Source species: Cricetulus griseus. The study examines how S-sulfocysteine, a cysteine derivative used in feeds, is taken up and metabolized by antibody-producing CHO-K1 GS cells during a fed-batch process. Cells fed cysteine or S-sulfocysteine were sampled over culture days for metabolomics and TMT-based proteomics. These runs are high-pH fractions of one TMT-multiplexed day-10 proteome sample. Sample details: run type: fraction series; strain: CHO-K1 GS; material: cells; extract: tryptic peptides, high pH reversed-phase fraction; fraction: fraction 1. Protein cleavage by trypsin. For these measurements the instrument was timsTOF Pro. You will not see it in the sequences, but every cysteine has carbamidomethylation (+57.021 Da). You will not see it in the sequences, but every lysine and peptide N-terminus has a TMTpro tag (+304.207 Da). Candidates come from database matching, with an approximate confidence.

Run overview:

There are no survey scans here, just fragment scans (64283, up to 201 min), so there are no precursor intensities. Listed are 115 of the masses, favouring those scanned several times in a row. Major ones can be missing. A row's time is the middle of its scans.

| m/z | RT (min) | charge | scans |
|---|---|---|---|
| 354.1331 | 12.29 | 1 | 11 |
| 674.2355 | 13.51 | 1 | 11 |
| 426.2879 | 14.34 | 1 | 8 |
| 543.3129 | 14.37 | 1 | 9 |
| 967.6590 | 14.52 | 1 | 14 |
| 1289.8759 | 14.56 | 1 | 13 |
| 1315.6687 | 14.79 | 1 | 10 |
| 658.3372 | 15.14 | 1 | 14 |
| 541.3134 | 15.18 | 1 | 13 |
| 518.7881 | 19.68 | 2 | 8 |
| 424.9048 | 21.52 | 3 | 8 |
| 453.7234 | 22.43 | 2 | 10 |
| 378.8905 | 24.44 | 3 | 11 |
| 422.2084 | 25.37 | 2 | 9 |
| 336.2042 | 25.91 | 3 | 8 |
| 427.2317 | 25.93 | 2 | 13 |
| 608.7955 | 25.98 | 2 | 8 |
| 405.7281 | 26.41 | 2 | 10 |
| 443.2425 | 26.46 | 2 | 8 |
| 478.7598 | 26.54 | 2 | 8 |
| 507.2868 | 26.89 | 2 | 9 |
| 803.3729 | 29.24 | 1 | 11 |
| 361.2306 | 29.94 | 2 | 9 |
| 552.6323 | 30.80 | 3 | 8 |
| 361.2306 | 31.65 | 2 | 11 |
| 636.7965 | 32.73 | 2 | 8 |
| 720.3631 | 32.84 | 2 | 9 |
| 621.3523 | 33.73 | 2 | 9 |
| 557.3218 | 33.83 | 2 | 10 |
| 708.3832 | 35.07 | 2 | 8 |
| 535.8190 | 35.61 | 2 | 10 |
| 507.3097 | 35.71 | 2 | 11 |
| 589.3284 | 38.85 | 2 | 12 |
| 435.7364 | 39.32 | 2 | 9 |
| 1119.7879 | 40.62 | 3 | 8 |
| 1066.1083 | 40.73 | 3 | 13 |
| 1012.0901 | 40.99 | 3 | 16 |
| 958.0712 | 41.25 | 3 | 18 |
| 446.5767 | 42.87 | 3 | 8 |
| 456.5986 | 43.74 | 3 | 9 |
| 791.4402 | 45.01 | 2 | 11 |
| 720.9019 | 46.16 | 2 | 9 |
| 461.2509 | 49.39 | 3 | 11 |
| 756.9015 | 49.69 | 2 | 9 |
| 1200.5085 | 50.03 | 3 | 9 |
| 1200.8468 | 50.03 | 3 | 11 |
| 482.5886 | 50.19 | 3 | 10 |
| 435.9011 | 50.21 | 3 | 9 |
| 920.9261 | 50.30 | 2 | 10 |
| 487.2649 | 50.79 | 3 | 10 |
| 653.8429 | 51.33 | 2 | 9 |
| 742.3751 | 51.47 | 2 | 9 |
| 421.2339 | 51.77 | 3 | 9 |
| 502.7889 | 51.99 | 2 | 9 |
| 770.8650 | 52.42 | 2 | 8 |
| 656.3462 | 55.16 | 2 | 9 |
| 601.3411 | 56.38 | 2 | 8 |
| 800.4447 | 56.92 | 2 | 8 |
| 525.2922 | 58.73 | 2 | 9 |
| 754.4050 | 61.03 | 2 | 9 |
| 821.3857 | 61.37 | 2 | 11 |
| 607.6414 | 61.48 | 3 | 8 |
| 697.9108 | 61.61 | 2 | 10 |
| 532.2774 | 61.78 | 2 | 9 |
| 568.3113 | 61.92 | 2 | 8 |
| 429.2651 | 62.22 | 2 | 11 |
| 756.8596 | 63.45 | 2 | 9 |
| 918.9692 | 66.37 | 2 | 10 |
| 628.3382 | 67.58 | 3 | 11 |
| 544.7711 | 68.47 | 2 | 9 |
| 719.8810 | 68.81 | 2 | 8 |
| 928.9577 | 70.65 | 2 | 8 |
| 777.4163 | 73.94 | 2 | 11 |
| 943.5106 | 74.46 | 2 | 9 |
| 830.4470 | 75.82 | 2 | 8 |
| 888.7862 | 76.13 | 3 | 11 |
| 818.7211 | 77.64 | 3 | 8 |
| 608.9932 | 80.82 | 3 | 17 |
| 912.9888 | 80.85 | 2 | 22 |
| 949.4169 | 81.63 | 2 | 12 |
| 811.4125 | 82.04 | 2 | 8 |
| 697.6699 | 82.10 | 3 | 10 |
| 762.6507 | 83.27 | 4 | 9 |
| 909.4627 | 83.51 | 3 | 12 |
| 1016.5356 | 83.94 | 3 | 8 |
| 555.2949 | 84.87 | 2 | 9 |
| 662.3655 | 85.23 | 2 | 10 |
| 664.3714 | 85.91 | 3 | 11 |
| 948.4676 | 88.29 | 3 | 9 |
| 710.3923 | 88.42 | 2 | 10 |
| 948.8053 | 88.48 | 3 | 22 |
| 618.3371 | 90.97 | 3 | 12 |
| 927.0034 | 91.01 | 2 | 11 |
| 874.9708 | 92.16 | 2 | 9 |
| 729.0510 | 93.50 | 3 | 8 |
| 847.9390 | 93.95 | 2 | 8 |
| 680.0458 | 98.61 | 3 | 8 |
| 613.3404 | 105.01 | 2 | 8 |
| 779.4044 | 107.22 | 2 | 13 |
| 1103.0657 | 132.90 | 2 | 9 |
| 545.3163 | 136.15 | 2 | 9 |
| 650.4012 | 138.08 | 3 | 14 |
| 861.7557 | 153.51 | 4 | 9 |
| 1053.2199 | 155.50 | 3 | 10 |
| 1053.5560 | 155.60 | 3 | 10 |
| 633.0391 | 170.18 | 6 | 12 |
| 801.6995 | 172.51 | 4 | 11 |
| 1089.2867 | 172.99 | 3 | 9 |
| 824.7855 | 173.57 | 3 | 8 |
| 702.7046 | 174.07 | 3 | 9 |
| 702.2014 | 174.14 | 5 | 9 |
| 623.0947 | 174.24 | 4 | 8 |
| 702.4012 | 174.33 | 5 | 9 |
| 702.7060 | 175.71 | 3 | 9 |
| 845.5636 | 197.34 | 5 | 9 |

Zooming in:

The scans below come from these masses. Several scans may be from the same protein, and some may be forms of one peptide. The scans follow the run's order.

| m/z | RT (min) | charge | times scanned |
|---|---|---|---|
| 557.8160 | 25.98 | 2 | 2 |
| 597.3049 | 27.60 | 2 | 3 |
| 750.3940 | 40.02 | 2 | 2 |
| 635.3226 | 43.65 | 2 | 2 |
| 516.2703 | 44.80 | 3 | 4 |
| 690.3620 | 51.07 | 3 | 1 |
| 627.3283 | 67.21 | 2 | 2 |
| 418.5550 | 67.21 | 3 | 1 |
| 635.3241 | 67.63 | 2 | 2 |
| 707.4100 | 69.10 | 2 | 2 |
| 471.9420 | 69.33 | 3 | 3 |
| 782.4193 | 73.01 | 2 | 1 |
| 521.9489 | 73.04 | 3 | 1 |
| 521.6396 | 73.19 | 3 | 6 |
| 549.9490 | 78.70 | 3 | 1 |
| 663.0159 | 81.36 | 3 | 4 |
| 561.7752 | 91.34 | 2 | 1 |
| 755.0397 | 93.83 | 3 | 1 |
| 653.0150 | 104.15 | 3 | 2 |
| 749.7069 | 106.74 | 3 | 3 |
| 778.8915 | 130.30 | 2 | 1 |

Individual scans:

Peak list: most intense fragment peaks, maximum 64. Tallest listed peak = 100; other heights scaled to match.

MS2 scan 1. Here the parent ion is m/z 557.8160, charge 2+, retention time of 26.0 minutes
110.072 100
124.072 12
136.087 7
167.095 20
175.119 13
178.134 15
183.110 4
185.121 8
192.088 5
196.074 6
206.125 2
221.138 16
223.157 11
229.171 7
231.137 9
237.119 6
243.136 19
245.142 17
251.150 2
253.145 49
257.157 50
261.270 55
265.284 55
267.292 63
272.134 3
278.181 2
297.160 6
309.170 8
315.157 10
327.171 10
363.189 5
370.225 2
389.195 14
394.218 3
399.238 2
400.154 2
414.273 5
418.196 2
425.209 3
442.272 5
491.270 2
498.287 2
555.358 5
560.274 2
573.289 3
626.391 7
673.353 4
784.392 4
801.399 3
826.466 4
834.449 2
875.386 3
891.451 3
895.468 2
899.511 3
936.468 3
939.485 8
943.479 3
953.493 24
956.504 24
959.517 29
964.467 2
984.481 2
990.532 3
Top candidate: HLAAENR, 0.95
Source protein: Myosin-9 (Myh9, A0A3L7I2J9)
Peak annotations:
- 110.072: Imm-H
- 175.119: y1
- 272.134: y2-NH3
- 414.273: a1
- 418.196: y3
- 442.272: b1
- 555.358: b2
- 560.274: y5
- 626.391: b3
- 673.353: y6
- 826.466: b5

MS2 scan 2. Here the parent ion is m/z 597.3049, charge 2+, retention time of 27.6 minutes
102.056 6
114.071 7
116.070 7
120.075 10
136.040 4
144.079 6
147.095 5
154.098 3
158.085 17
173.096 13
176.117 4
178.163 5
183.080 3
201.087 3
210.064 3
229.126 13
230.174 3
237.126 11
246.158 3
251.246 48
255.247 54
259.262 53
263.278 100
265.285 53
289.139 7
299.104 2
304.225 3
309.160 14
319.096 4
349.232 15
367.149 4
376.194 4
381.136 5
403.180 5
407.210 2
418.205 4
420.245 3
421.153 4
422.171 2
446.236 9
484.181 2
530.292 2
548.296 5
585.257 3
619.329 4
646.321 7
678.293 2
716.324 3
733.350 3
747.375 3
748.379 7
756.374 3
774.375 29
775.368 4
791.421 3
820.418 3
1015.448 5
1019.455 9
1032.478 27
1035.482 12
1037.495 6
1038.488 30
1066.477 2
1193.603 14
Top candidate: DQAEAEAR, 0.90
Source protein: Myosin-9 (Myh9, A0A3L7I2J9)
Peak annotations:
- 102.056: Imm-E
- 229.126: y2-NH3
- 246.158: y2
- 420.245: b1
- 446.236: y4
- 530.292: b2-H2O
- 548.296: b2
- 619.329: b3
- 646.321: y6
- 748.379: b4
- 756.374: y7-H2O
- 774.375: y7
- 1193.603: precursor

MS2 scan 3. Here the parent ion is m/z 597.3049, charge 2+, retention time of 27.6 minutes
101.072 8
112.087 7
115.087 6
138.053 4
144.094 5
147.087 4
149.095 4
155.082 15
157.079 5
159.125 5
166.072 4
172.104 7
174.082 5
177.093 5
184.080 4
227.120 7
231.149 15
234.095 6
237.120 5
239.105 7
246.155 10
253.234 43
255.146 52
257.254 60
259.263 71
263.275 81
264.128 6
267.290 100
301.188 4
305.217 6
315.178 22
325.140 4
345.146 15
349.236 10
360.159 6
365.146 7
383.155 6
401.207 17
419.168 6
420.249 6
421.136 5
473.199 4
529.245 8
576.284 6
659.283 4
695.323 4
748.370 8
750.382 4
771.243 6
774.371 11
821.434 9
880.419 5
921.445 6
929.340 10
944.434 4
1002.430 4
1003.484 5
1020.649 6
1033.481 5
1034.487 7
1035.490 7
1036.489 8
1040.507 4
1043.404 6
Same precursor as scan 2 and at about the same time. The peaks in common include that scan's b1, b4, y2 and y7.
Top candidate: DQAEAEAR, 0.85
Source protein: Myosin-9 (Myh9, A0A3L7I2J9)
Peak annotations:
- 101.072: Imm-Q
- 112.087: Imm-R-NH3
- 246.155: y2
- 305.217: whole tag
- 420.249: b1
- 748.370: b4
- 774.371: y7

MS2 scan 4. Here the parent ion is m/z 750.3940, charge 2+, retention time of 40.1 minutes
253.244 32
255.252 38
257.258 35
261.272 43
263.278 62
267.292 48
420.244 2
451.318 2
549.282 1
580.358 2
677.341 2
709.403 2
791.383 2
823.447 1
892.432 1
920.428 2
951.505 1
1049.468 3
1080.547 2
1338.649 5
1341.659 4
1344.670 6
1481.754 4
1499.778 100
Top candidate: DEQNEEK, 0.90
Source protein: Myosin-9 (Myh9, A0A3L7I2J9)
Peak annotations:
- 420.244: b1
- 451.318: y1
- 549.282: b2
- 580.358: y2
- 677.341: b3
- 709.403: y3
- 791.383: b4
- 823.447: y4
- 892.432: a5
- 920.428: b5
- 951.505: y5
- 1049.468: b6
- 1080.547: y6
- 1499.778: precursor

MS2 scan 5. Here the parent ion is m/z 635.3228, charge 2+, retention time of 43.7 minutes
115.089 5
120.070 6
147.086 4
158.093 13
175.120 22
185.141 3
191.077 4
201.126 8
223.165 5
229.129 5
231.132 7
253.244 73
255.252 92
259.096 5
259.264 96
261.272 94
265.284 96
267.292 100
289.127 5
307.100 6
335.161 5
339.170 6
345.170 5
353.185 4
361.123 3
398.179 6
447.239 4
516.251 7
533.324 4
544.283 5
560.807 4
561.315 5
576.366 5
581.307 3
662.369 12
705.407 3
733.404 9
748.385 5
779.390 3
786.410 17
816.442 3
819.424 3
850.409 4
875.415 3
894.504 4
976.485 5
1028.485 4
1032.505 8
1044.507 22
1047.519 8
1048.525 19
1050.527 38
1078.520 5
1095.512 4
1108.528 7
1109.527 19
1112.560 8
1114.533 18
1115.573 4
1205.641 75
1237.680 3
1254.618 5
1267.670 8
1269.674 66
Top candidate: DLEAM[+15.9949]SQR, 0.90
Source protein: Myosin-9 (Myh9, A0A3L7I2J9)
Peak annotations:
- 158.093: y1-NH3
- 175.120: y1
- 533.324: b2
- 544.283: y5-CH4SO
- 662.369: b3
- 705.407: a4
- 733.404: b4
- 786.410: y7-CH4SO
- 816.442: b5-CH4SO
- 850.409: y7

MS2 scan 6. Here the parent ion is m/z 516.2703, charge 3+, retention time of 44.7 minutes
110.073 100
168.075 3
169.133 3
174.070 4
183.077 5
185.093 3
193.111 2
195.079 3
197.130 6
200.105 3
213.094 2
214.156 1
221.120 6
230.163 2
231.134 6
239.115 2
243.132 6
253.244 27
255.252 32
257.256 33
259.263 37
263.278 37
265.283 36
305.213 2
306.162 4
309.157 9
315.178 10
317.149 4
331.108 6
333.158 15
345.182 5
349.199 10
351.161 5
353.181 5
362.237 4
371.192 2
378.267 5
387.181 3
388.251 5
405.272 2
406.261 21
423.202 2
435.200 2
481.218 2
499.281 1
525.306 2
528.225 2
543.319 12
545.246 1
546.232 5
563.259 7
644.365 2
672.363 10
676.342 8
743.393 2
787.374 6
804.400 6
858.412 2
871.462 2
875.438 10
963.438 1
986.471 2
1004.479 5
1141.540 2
Top candidate: THEAQIQEMR, 0.99
Source protein: Myosin-9 (Myh9, A0A3L7I2J9)
Peak annotations:
- 110.073: Imm-H
- 305.213: whole tag
- 306.162: y2
- 353.181: internal IQE-H2O
- 371.192: internal IQE
- 378.267: a1
- 406.261: b1
- 435.200: y3
- 525.306: b2-H2O
- 543.319: b2
- 545.246: y4-H2O
- 546.232: y4-NH3
- 563.259: y4
- 644.365: a3
- 672.363: b3
- 676.342: y5
- 743.393: b4
- 787.374: y6-NH3
- 804.400: y6
- 858.412: y7-NH3
- 871.462: b5
- 875.438: y7
- 986.471: y8-H2O
- 1004.479: y8
- 1141.540: y9

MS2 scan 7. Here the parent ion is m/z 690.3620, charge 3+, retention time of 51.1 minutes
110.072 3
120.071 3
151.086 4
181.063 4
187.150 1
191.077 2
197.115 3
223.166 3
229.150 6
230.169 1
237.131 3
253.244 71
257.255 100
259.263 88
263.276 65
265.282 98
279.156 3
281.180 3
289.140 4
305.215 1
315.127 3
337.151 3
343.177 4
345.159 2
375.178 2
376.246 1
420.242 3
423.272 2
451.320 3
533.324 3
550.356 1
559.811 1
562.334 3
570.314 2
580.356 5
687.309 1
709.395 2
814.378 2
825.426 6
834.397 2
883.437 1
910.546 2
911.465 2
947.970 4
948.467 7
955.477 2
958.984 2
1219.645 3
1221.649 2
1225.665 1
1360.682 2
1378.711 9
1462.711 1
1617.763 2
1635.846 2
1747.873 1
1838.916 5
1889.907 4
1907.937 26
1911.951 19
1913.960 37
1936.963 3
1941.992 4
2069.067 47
Compared with scan 4, the neutral mass is about 569.29 Da heavier. The peaks in common include that scan's b1, y1, y2 and y3. Shifted by that mass: that scan's b4 to 1360.682 (b9 here).
Top candidate: DLQGRDEQNEEK, 0.90
Source protein: Myosin-9 (Myh9, A0A3L7I2J9)
Peak annotations:
- 305.215: whole tag
- 420.242: b1
- 451.320: y1
- 533.324: b2
- 580.356: y2
- 709.395: y3
- 825.426: y11^2
- 1360.682: b9
- 2069.067: precursor

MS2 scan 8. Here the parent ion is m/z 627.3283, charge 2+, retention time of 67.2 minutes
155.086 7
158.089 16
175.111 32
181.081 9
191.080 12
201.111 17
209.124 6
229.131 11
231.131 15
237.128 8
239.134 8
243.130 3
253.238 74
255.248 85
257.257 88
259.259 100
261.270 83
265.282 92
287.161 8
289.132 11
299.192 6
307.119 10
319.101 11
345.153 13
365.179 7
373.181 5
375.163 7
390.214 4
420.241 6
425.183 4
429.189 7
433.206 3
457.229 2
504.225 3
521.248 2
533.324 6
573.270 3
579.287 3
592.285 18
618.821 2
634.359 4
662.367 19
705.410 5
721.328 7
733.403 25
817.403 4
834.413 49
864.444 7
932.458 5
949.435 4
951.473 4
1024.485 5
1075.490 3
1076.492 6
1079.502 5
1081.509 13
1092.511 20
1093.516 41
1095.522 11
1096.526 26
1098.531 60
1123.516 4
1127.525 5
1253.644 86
Against scan 5, this peptide measures about 15.99 Da lighter. Shared peaks include scan 5's b2, b3 and b4. Shifted by that mass: scan 5's y7 to 834.413.
Top candidate: DLEAMSQR, 0.90
Source protein: Myosin-9 (Myh9, A0A3L7I2J9)
Peak annotations:
- 373.181: y3-NH3
- 420.241: b1
- 504.225: y4-NH3
- 521.248: y4
- 533.324: b2
- 592.285: y5
- 662.367: b3
- 705.410: a4
- 721.328: y6
- 733.403: b4
- 834.413: y7
- 864.444: b5
- 951.473: b6
- 1253.644: precursor

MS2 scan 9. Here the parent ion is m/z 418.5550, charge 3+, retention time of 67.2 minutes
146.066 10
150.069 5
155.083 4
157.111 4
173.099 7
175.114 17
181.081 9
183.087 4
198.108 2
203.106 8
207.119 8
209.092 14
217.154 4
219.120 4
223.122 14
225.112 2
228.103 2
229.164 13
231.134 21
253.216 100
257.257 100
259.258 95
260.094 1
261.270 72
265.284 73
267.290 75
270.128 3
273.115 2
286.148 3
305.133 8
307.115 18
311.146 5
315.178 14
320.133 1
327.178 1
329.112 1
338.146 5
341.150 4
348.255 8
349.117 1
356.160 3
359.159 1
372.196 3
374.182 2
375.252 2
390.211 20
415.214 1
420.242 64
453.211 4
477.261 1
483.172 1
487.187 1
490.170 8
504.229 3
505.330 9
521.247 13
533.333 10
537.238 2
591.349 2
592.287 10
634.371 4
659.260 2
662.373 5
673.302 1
Same neutral mass as scan 8, in a different charge state and at about the same time. Recurring here: that scan's b1, b2, b3, y4 and y5.
Top candidate: DLEAMSQR, 0.98
Source protein: Myosin-9 (Myh9, A0A3L7I2J9)
Peak annotations:
- 286.148: y2-NH3
- 372.196: y3-H2O
- 390.211: y3
- 420.242: b1
- 504.229: y4-NH3
- 505.330: a2
- 521.247: y4
- 533.333: b2
- 592.287: y5
- 634.371: a3
- 662.373: b3

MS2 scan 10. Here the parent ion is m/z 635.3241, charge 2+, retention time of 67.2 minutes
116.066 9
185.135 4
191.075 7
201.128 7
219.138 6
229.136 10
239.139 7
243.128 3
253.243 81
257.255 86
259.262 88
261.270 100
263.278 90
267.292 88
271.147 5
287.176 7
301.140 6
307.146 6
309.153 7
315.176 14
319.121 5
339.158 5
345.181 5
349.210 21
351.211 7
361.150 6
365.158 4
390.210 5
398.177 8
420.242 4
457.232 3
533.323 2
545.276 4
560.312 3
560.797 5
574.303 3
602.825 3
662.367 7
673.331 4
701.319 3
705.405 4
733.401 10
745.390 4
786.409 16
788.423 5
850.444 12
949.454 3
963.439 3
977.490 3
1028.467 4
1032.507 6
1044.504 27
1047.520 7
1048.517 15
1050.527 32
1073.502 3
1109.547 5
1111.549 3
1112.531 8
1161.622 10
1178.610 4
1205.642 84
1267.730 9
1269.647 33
The same precursor as scan 5, but 24 min later. The peaks in common include scan 5's b2, b3 and b4.
Top candidate: DLEAM[+15.9949]SQR, 0.90
Source protein: Myosin-9 (Myh9, A0A3L7I2J9)
Peak annotations:
- 390.210: y3
- 420.242: b1
- 533.323: b2
- 662.367: b3
- 705.405: a4
- 733.401: b4
- 786.409: y7-CH4SO
- 949.454: b6-H2O
- 1269.647: precursor

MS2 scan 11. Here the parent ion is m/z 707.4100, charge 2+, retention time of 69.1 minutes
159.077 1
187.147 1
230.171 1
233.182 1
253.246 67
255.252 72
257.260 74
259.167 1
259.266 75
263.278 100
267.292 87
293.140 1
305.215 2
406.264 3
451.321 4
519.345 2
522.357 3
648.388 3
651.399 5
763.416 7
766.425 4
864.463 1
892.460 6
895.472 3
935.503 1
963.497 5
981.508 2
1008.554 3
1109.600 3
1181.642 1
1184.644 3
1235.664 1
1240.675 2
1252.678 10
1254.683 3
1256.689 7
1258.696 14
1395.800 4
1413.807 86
Top candidate: TLEDEAK, 0.90
Source protein: Myosin-9 (Myh9, A0A3L7I2J9)
Peak annotations:
- 305.215: whole tag
- 406.264: b1
- 451.321: y1
- 519.345: b2
- 522.357: y2
- 648.388: b3
- 651.399: y3
- 763.416: b4
- 766.425: y4
- 864.463: a5
- 892.460: b5
- 895.472: y5
- 935.503: a6
- 963.497: b6
- 1008.554: y6
- 1413.807: precursor

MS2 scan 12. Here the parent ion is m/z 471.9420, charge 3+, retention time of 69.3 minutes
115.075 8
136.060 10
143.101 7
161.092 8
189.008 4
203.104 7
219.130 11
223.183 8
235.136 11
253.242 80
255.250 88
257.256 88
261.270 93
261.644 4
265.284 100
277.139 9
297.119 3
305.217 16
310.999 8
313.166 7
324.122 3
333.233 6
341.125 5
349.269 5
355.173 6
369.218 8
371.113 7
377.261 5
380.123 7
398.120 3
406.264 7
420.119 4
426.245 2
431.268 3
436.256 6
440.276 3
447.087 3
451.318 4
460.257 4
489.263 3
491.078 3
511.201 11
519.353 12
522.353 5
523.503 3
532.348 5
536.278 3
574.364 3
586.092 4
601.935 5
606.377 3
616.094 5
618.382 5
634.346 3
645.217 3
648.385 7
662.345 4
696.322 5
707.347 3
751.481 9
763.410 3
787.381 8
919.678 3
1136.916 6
Same neutral mass as scan 11, in a different charge state and at about the same time. Shared peaks include that scan's b1, b3, b4, y1 and y2.
Top candidate: TLEDEAK, 0.90
Source protein: Myosin-9 (Myh9, A0A3L7I2J9)
Peak annotations:
- 406.264: b1
- 451.318: y1
- 522.353: y2
- 648.385: b3
- 763.410: b4

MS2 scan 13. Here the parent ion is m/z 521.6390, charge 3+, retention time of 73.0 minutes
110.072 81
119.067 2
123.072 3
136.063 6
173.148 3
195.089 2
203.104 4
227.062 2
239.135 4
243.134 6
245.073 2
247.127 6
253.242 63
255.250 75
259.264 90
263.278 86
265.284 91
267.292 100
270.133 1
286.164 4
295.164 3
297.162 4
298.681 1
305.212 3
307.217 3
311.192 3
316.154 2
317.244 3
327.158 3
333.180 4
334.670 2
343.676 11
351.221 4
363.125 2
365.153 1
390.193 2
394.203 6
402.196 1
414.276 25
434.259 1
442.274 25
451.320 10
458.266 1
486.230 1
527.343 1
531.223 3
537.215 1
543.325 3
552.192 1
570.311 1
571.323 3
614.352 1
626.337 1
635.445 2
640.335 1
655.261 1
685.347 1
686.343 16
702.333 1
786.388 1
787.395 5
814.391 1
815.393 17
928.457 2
Top candidate: HEDELIAK, 0.95
Source protein: Myosin-9 (Myh9, A0A3L7I2J9)
Peak annotations:
- 110.072: Imm-H
- 286.164: b2^2
- 334.670: b3-H2O^2
- 343.676: b3^2
- 414.276: a1
- 442.274: b1
- 451.320: y1
- 543.325: a2
- 571.323: b2
- 635.445: y3
- 686.343: b3
- 787.395: a4
- 815.393: b4
- 928.457: b5

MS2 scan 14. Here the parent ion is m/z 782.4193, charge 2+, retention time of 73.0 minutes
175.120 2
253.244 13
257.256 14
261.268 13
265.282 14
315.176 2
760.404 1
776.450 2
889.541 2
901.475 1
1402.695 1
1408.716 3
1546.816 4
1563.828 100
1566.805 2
Top candidate: TQELLQEENR, 0.90
Source protein: Myosin-9 (Myh9, A0A3L7I2J9)
Peak annotations:
- 175.120: y1
- 776.450: b4
- 889.541: b5
- 901.475: y7
- 1563.828: precursor

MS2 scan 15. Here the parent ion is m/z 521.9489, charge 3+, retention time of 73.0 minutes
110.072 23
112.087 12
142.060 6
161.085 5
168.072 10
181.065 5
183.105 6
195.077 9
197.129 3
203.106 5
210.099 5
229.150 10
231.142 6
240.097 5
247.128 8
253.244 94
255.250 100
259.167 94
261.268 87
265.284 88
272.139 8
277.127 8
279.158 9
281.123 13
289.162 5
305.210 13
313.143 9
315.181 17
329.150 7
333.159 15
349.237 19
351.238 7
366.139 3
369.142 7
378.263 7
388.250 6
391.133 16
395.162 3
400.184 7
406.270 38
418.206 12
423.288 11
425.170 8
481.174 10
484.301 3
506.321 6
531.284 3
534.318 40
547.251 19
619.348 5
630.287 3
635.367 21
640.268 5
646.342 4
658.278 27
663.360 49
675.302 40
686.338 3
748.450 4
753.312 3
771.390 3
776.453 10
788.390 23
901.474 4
Top candidate: TQELLQEENR, 0.99
Source protein: Myosin-9 (Myh9, A0A3L7I2J9)
Peak annotations:
- 112.087: Imm-R-NH3
- 272.139: y2-NH3
- 289.162: y2
- 329.150: y5-H2O^2
- 378.263: a1
- 406.270: b1
- 418.206: y3
- 506.321: a2
- 534.318: b2
- 547.251: y4
- 635.367: a3
- 646.342: b3-NH3
- 658.278: y5-NH3
- 663.360: b3
- 675.302: y5
- 748.450: a4
- 776.453: b4
- 788.390: y6
- 901.474: y7

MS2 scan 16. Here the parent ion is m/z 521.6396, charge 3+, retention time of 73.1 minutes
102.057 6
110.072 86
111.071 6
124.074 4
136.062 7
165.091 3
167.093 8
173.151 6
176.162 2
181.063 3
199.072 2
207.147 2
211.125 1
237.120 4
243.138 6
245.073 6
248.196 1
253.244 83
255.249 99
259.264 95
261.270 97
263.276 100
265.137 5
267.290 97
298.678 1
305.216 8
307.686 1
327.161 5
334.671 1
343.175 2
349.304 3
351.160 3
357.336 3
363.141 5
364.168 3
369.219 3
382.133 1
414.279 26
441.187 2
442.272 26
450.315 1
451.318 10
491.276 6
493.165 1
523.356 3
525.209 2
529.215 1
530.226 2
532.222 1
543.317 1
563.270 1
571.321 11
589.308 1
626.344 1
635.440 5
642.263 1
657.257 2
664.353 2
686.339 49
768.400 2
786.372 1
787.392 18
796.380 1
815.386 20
The same precursor as scan 13 and at about the same time. The peaks in common include scan 13's b1, b2, b3, b4, y1 and y3.
Top candidate: HEDELIAK, 0.95
Source protein: Myosin-9 (Myh9, A0A3L7I2J9)
Peak annotations:
- 110.072: Imm-H
- 305.216: whole tag
- 334.671: b3-H2O^2
- 414.279: a1
- 442.272: b1
- 451.318: y1
- 543.317: a2
- 571.321: b2
- 635.440: y3
- 686.339: b3
- 787.392: a4
- 815.386: b4

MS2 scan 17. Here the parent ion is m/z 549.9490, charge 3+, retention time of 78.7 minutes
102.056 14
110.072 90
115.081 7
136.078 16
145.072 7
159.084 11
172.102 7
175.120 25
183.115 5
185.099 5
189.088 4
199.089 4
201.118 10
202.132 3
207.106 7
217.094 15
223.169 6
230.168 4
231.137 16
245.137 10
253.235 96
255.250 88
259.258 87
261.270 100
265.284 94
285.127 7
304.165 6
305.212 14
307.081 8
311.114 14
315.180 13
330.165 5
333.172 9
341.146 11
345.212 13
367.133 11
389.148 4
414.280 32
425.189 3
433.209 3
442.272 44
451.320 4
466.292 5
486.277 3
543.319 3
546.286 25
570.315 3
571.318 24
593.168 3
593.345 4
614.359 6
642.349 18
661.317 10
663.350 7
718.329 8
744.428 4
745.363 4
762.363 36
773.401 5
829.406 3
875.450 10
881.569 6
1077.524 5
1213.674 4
Top candidate: HEAMITDLEER, 0.99
Source protein: Myosin-9 (Myh9, A0A3L7I2J9)
Peak annotations:
- 102.056: Imm-E
- 110.072: Imm-H
- 175.120: y1
- 304.165: y2
- 330.165: internal ITD
- 414.280: a1
- 433.209: y3
- 442.272: b1
- 543.319: a2
- 546.286: y4
- 571.318: b2
- 614.359: a3
- 642.349: b3
- 661.317: y5
- 762.363: y6
- 773.401: b4
- 875.450: y7
- 1077.524: y9

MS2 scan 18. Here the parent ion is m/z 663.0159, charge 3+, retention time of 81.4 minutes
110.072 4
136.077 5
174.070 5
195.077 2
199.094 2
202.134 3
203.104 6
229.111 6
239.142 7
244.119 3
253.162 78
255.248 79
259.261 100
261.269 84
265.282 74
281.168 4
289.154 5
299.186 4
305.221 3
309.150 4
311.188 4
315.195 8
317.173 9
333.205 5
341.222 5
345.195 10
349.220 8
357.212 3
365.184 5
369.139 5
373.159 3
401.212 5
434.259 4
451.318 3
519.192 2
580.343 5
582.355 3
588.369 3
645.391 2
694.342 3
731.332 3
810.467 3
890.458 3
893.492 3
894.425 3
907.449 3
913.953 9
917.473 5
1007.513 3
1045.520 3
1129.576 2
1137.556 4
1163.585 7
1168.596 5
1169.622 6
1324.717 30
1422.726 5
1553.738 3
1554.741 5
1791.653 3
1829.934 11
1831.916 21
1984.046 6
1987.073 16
Top candidate: EMEAELEDERK, 0.35
Source protein: Myosin-9 (Myh9, A0A3L7I2J9), if the peptide is right
Peak annotations:
- 434.259: b1
- 451.318: y1
- 694.342: b3
- 894.425: b5
- 1007.513: b6
- 1422.726: y9

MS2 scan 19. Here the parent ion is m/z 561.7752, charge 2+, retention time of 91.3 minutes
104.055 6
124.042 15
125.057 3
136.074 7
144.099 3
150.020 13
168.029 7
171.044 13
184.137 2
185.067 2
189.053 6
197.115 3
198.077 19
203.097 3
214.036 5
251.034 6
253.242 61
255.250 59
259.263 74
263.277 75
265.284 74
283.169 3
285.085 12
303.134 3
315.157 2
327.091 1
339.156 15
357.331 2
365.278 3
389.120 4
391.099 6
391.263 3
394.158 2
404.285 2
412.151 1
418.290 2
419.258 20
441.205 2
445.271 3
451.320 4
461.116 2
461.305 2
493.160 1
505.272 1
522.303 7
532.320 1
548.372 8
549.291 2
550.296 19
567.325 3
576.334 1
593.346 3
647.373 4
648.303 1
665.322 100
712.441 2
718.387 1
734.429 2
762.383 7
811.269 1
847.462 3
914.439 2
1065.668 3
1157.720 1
Top candidate: NMDPLND, 0.75
Source protein: Myosin-9 (Myh9, A0A3L7I2J9), if the peptide is right
Peak annotations:
- 104.055: Imm-M
- 391.263: a1
- 419.258: b1
- 441.205: y4-NH3
- 522.303: a2
- 550.296: b2
- 648.303: b3-NH3
- 665.322: b3
- 762.383: b4

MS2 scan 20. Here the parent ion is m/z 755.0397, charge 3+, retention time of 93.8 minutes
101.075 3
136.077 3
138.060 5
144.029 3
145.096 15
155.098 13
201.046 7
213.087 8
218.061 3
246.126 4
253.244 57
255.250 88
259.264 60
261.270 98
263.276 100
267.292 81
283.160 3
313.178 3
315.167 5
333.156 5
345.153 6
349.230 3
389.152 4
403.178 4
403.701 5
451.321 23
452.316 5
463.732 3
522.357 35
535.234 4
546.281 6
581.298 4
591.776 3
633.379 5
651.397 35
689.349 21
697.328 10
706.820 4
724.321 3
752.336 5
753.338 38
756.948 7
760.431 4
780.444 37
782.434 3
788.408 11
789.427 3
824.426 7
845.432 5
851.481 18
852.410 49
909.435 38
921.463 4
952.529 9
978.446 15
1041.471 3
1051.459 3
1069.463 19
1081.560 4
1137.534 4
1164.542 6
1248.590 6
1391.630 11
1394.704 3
Top candidate: M[+15.9949]EDGVGCLETAEEAK, 0.99
Source protein: Myosin-9 (Myh9, A0A3L7I2J9)
Peak annotations:
- 451.321: y1
- 522.357: y2
- 581.298: b2
- 651.397: y3
- 753.338: b4
- 780.444: y4
- 788.408: b5-CH4SO
- 845.432: b6-CH4SO
- 851.481: y5
- 852.410: b5
- 909.435: b6
- 952.529: y6
- 1041.471: a7
- 1051.459: b7-H2O
- 1069.463: b7
- 1164.542: b8-H2O

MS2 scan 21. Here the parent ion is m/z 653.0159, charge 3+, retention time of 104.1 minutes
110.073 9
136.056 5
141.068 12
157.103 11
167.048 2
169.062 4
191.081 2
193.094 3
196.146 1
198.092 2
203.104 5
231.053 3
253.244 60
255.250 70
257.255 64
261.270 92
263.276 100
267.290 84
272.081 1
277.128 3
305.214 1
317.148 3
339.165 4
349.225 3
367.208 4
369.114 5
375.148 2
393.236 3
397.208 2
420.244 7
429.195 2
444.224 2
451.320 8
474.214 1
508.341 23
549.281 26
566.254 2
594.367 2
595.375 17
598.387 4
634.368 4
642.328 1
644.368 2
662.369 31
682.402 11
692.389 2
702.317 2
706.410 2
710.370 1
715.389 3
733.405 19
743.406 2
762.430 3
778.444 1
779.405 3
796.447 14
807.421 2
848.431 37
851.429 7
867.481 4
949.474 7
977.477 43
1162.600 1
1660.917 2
Top candidate: DELADEIANSSGK, 0.99
Source protein: Myosin-9 (Myh9, A0A3L7I2J9)
Peak annotations:
- 305.214: whole tag
- 420.244: b1
- 429.195: internal ELAD
- 451.320: y1
- 508.341: y2
- 549.281: b2
- 595.375: y3
- 634.368: a3
- 644.368: b3-H2O
- 662.369: b3
- 682.402: y4
- 715.389: b4-H2O
- 733.405: b4
- 778.444: y5-H2O
- 796.447: y5
- 848.431: b5
- 867.481: y6
- 949.474: a6
- 977.477: b6

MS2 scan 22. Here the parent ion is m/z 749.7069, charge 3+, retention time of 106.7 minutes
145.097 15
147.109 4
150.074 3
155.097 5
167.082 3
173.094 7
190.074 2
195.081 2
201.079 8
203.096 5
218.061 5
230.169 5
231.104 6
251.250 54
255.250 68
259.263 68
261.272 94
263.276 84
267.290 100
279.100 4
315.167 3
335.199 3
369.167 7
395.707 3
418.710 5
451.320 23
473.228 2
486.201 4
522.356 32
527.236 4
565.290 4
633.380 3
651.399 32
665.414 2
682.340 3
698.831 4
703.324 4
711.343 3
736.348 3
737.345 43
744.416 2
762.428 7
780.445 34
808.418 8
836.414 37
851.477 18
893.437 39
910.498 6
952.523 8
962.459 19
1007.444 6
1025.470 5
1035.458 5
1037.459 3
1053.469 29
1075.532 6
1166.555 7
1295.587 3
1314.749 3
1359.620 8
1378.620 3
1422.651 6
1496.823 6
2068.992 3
Against scan 20, this peptide measures about 16.00 Da lighter. Recurring here: scan 20's y1, y2, y3, y4, y5 and y6. Shifted by that mass: scan 20's b2 to 565.290, b4 to 737.345, b5 to 836.414, b6 to 893.437, b7 to 1053.469.
Top candidate: MEDGVGCLETAEEAK, 0.99
Source protein: Myosin-9 (Myh9, A0A3L7I2J9)
Peak annotations:
- 451.320: y1
- 522.356: y2
- 565.290: b2
- 633.380: y3-H2O
- 651.399: y3
- 737.345: b4
- 762.428: y4-H2O
- 780.445: y4
- 808.418: a5
- 836.414: b5
- 851.477: y5
- 893.437: b6
- 952.523: y6
- 1025.470: a7
- 1035.458: b7-H2O
- 1053.469: b7
- 1166.555: b8
- 1295.587: b9
- 1378.620: b10-H2O

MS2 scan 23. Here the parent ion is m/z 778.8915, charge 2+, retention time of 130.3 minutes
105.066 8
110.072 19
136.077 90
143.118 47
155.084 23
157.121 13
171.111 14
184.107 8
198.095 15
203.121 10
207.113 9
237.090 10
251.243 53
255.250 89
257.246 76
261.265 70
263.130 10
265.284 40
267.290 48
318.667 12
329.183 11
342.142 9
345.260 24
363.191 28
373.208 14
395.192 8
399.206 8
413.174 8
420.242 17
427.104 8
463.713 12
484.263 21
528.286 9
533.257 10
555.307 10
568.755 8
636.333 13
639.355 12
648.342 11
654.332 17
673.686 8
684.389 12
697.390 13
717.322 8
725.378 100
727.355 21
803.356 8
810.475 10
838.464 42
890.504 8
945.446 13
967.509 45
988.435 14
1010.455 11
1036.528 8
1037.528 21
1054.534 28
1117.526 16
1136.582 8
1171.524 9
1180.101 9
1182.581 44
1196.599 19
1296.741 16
Top candidate: DFSALESQLQD, 0.99
Source protein: Myosin-9 (Myh9, A0A3L7I2J9)
Peak annotations:
- 329.183: internal SQL
- 420.242: b1
- 636.333: b3-H2O
- 654.332: b3
- 725.378: b4
- 838.464: b5
- 967.509: b6
- 1036.528: b7-H2O
- 1054.534: b7
- 1182.581: b8

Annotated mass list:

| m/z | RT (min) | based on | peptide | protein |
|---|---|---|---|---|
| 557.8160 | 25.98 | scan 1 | HLAAENR | Myh9 |
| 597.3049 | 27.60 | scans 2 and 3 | DQAEAEAR | Myh9 |
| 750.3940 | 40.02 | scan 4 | DEQNEEK | Myh9 |
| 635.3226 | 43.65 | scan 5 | DLEAM[+15.9949]SQR | Myh9 |
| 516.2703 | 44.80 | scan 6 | THEAQIQEMR | Myh9 |
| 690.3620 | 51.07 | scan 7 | DLQGRDEQNEEK | Myh9 |
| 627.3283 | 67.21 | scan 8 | DLEAMSQR | Myh9 |
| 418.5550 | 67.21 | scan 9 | DLEAMSQR | Myh9 |
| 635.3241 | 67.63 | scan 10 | DLEAM[+15.9949]SQR | Myh9 |
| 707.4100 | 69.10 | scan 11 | TLEDEAK | Myh9 |
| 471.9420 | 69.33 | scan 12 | TLEDEAK | Myh9 |
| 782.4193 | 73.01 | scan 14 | TQELLQEENR | Myh9 |
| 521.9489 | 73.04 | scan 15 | TQELLQEENR | Myh9 |
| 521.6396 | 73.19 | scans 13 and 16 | HEDELIAK | Myh9 |
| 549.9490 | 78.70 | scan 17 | HEAMITDLEER | Myh9 |
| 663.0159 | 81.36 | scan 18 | EMEAELEDERK (only a guess) | Myh9, if the peptide is right |
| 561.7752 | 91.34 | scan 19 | NMDPLND (uncertain) | Myh9, if the peptide is right |
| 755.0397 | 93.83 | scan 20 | M[+15.9949]EDGVGCLETAEEAK | Myh9 |
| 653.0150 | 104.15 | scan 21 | DELADEIANSSGK | Myh9 |
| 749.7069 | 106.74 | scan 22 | MEDGVGCLETAEEAK | Myh9 |
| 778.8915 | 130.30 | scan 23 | DFSALESQLQD | Myh9 |

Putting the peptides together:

- Scans 1, 2, 3, 4, 5, 6, 7, 8, 9, 10, 11, 12, 13, 14, 15, 16, 17, 20, 21, 22 and 23: 13 peptides of Myosin-9 (Myh9, A0A3L7I2J9). These scans cover residues 843-850, 861-867, 1025-1035, 1175-1191, 1302-1322, 1373-1387, 1393-1400, 1465-1472, 1572-1583 and 1704-1716 of its 1960 residues. Scans 18 and 19 may belong here too.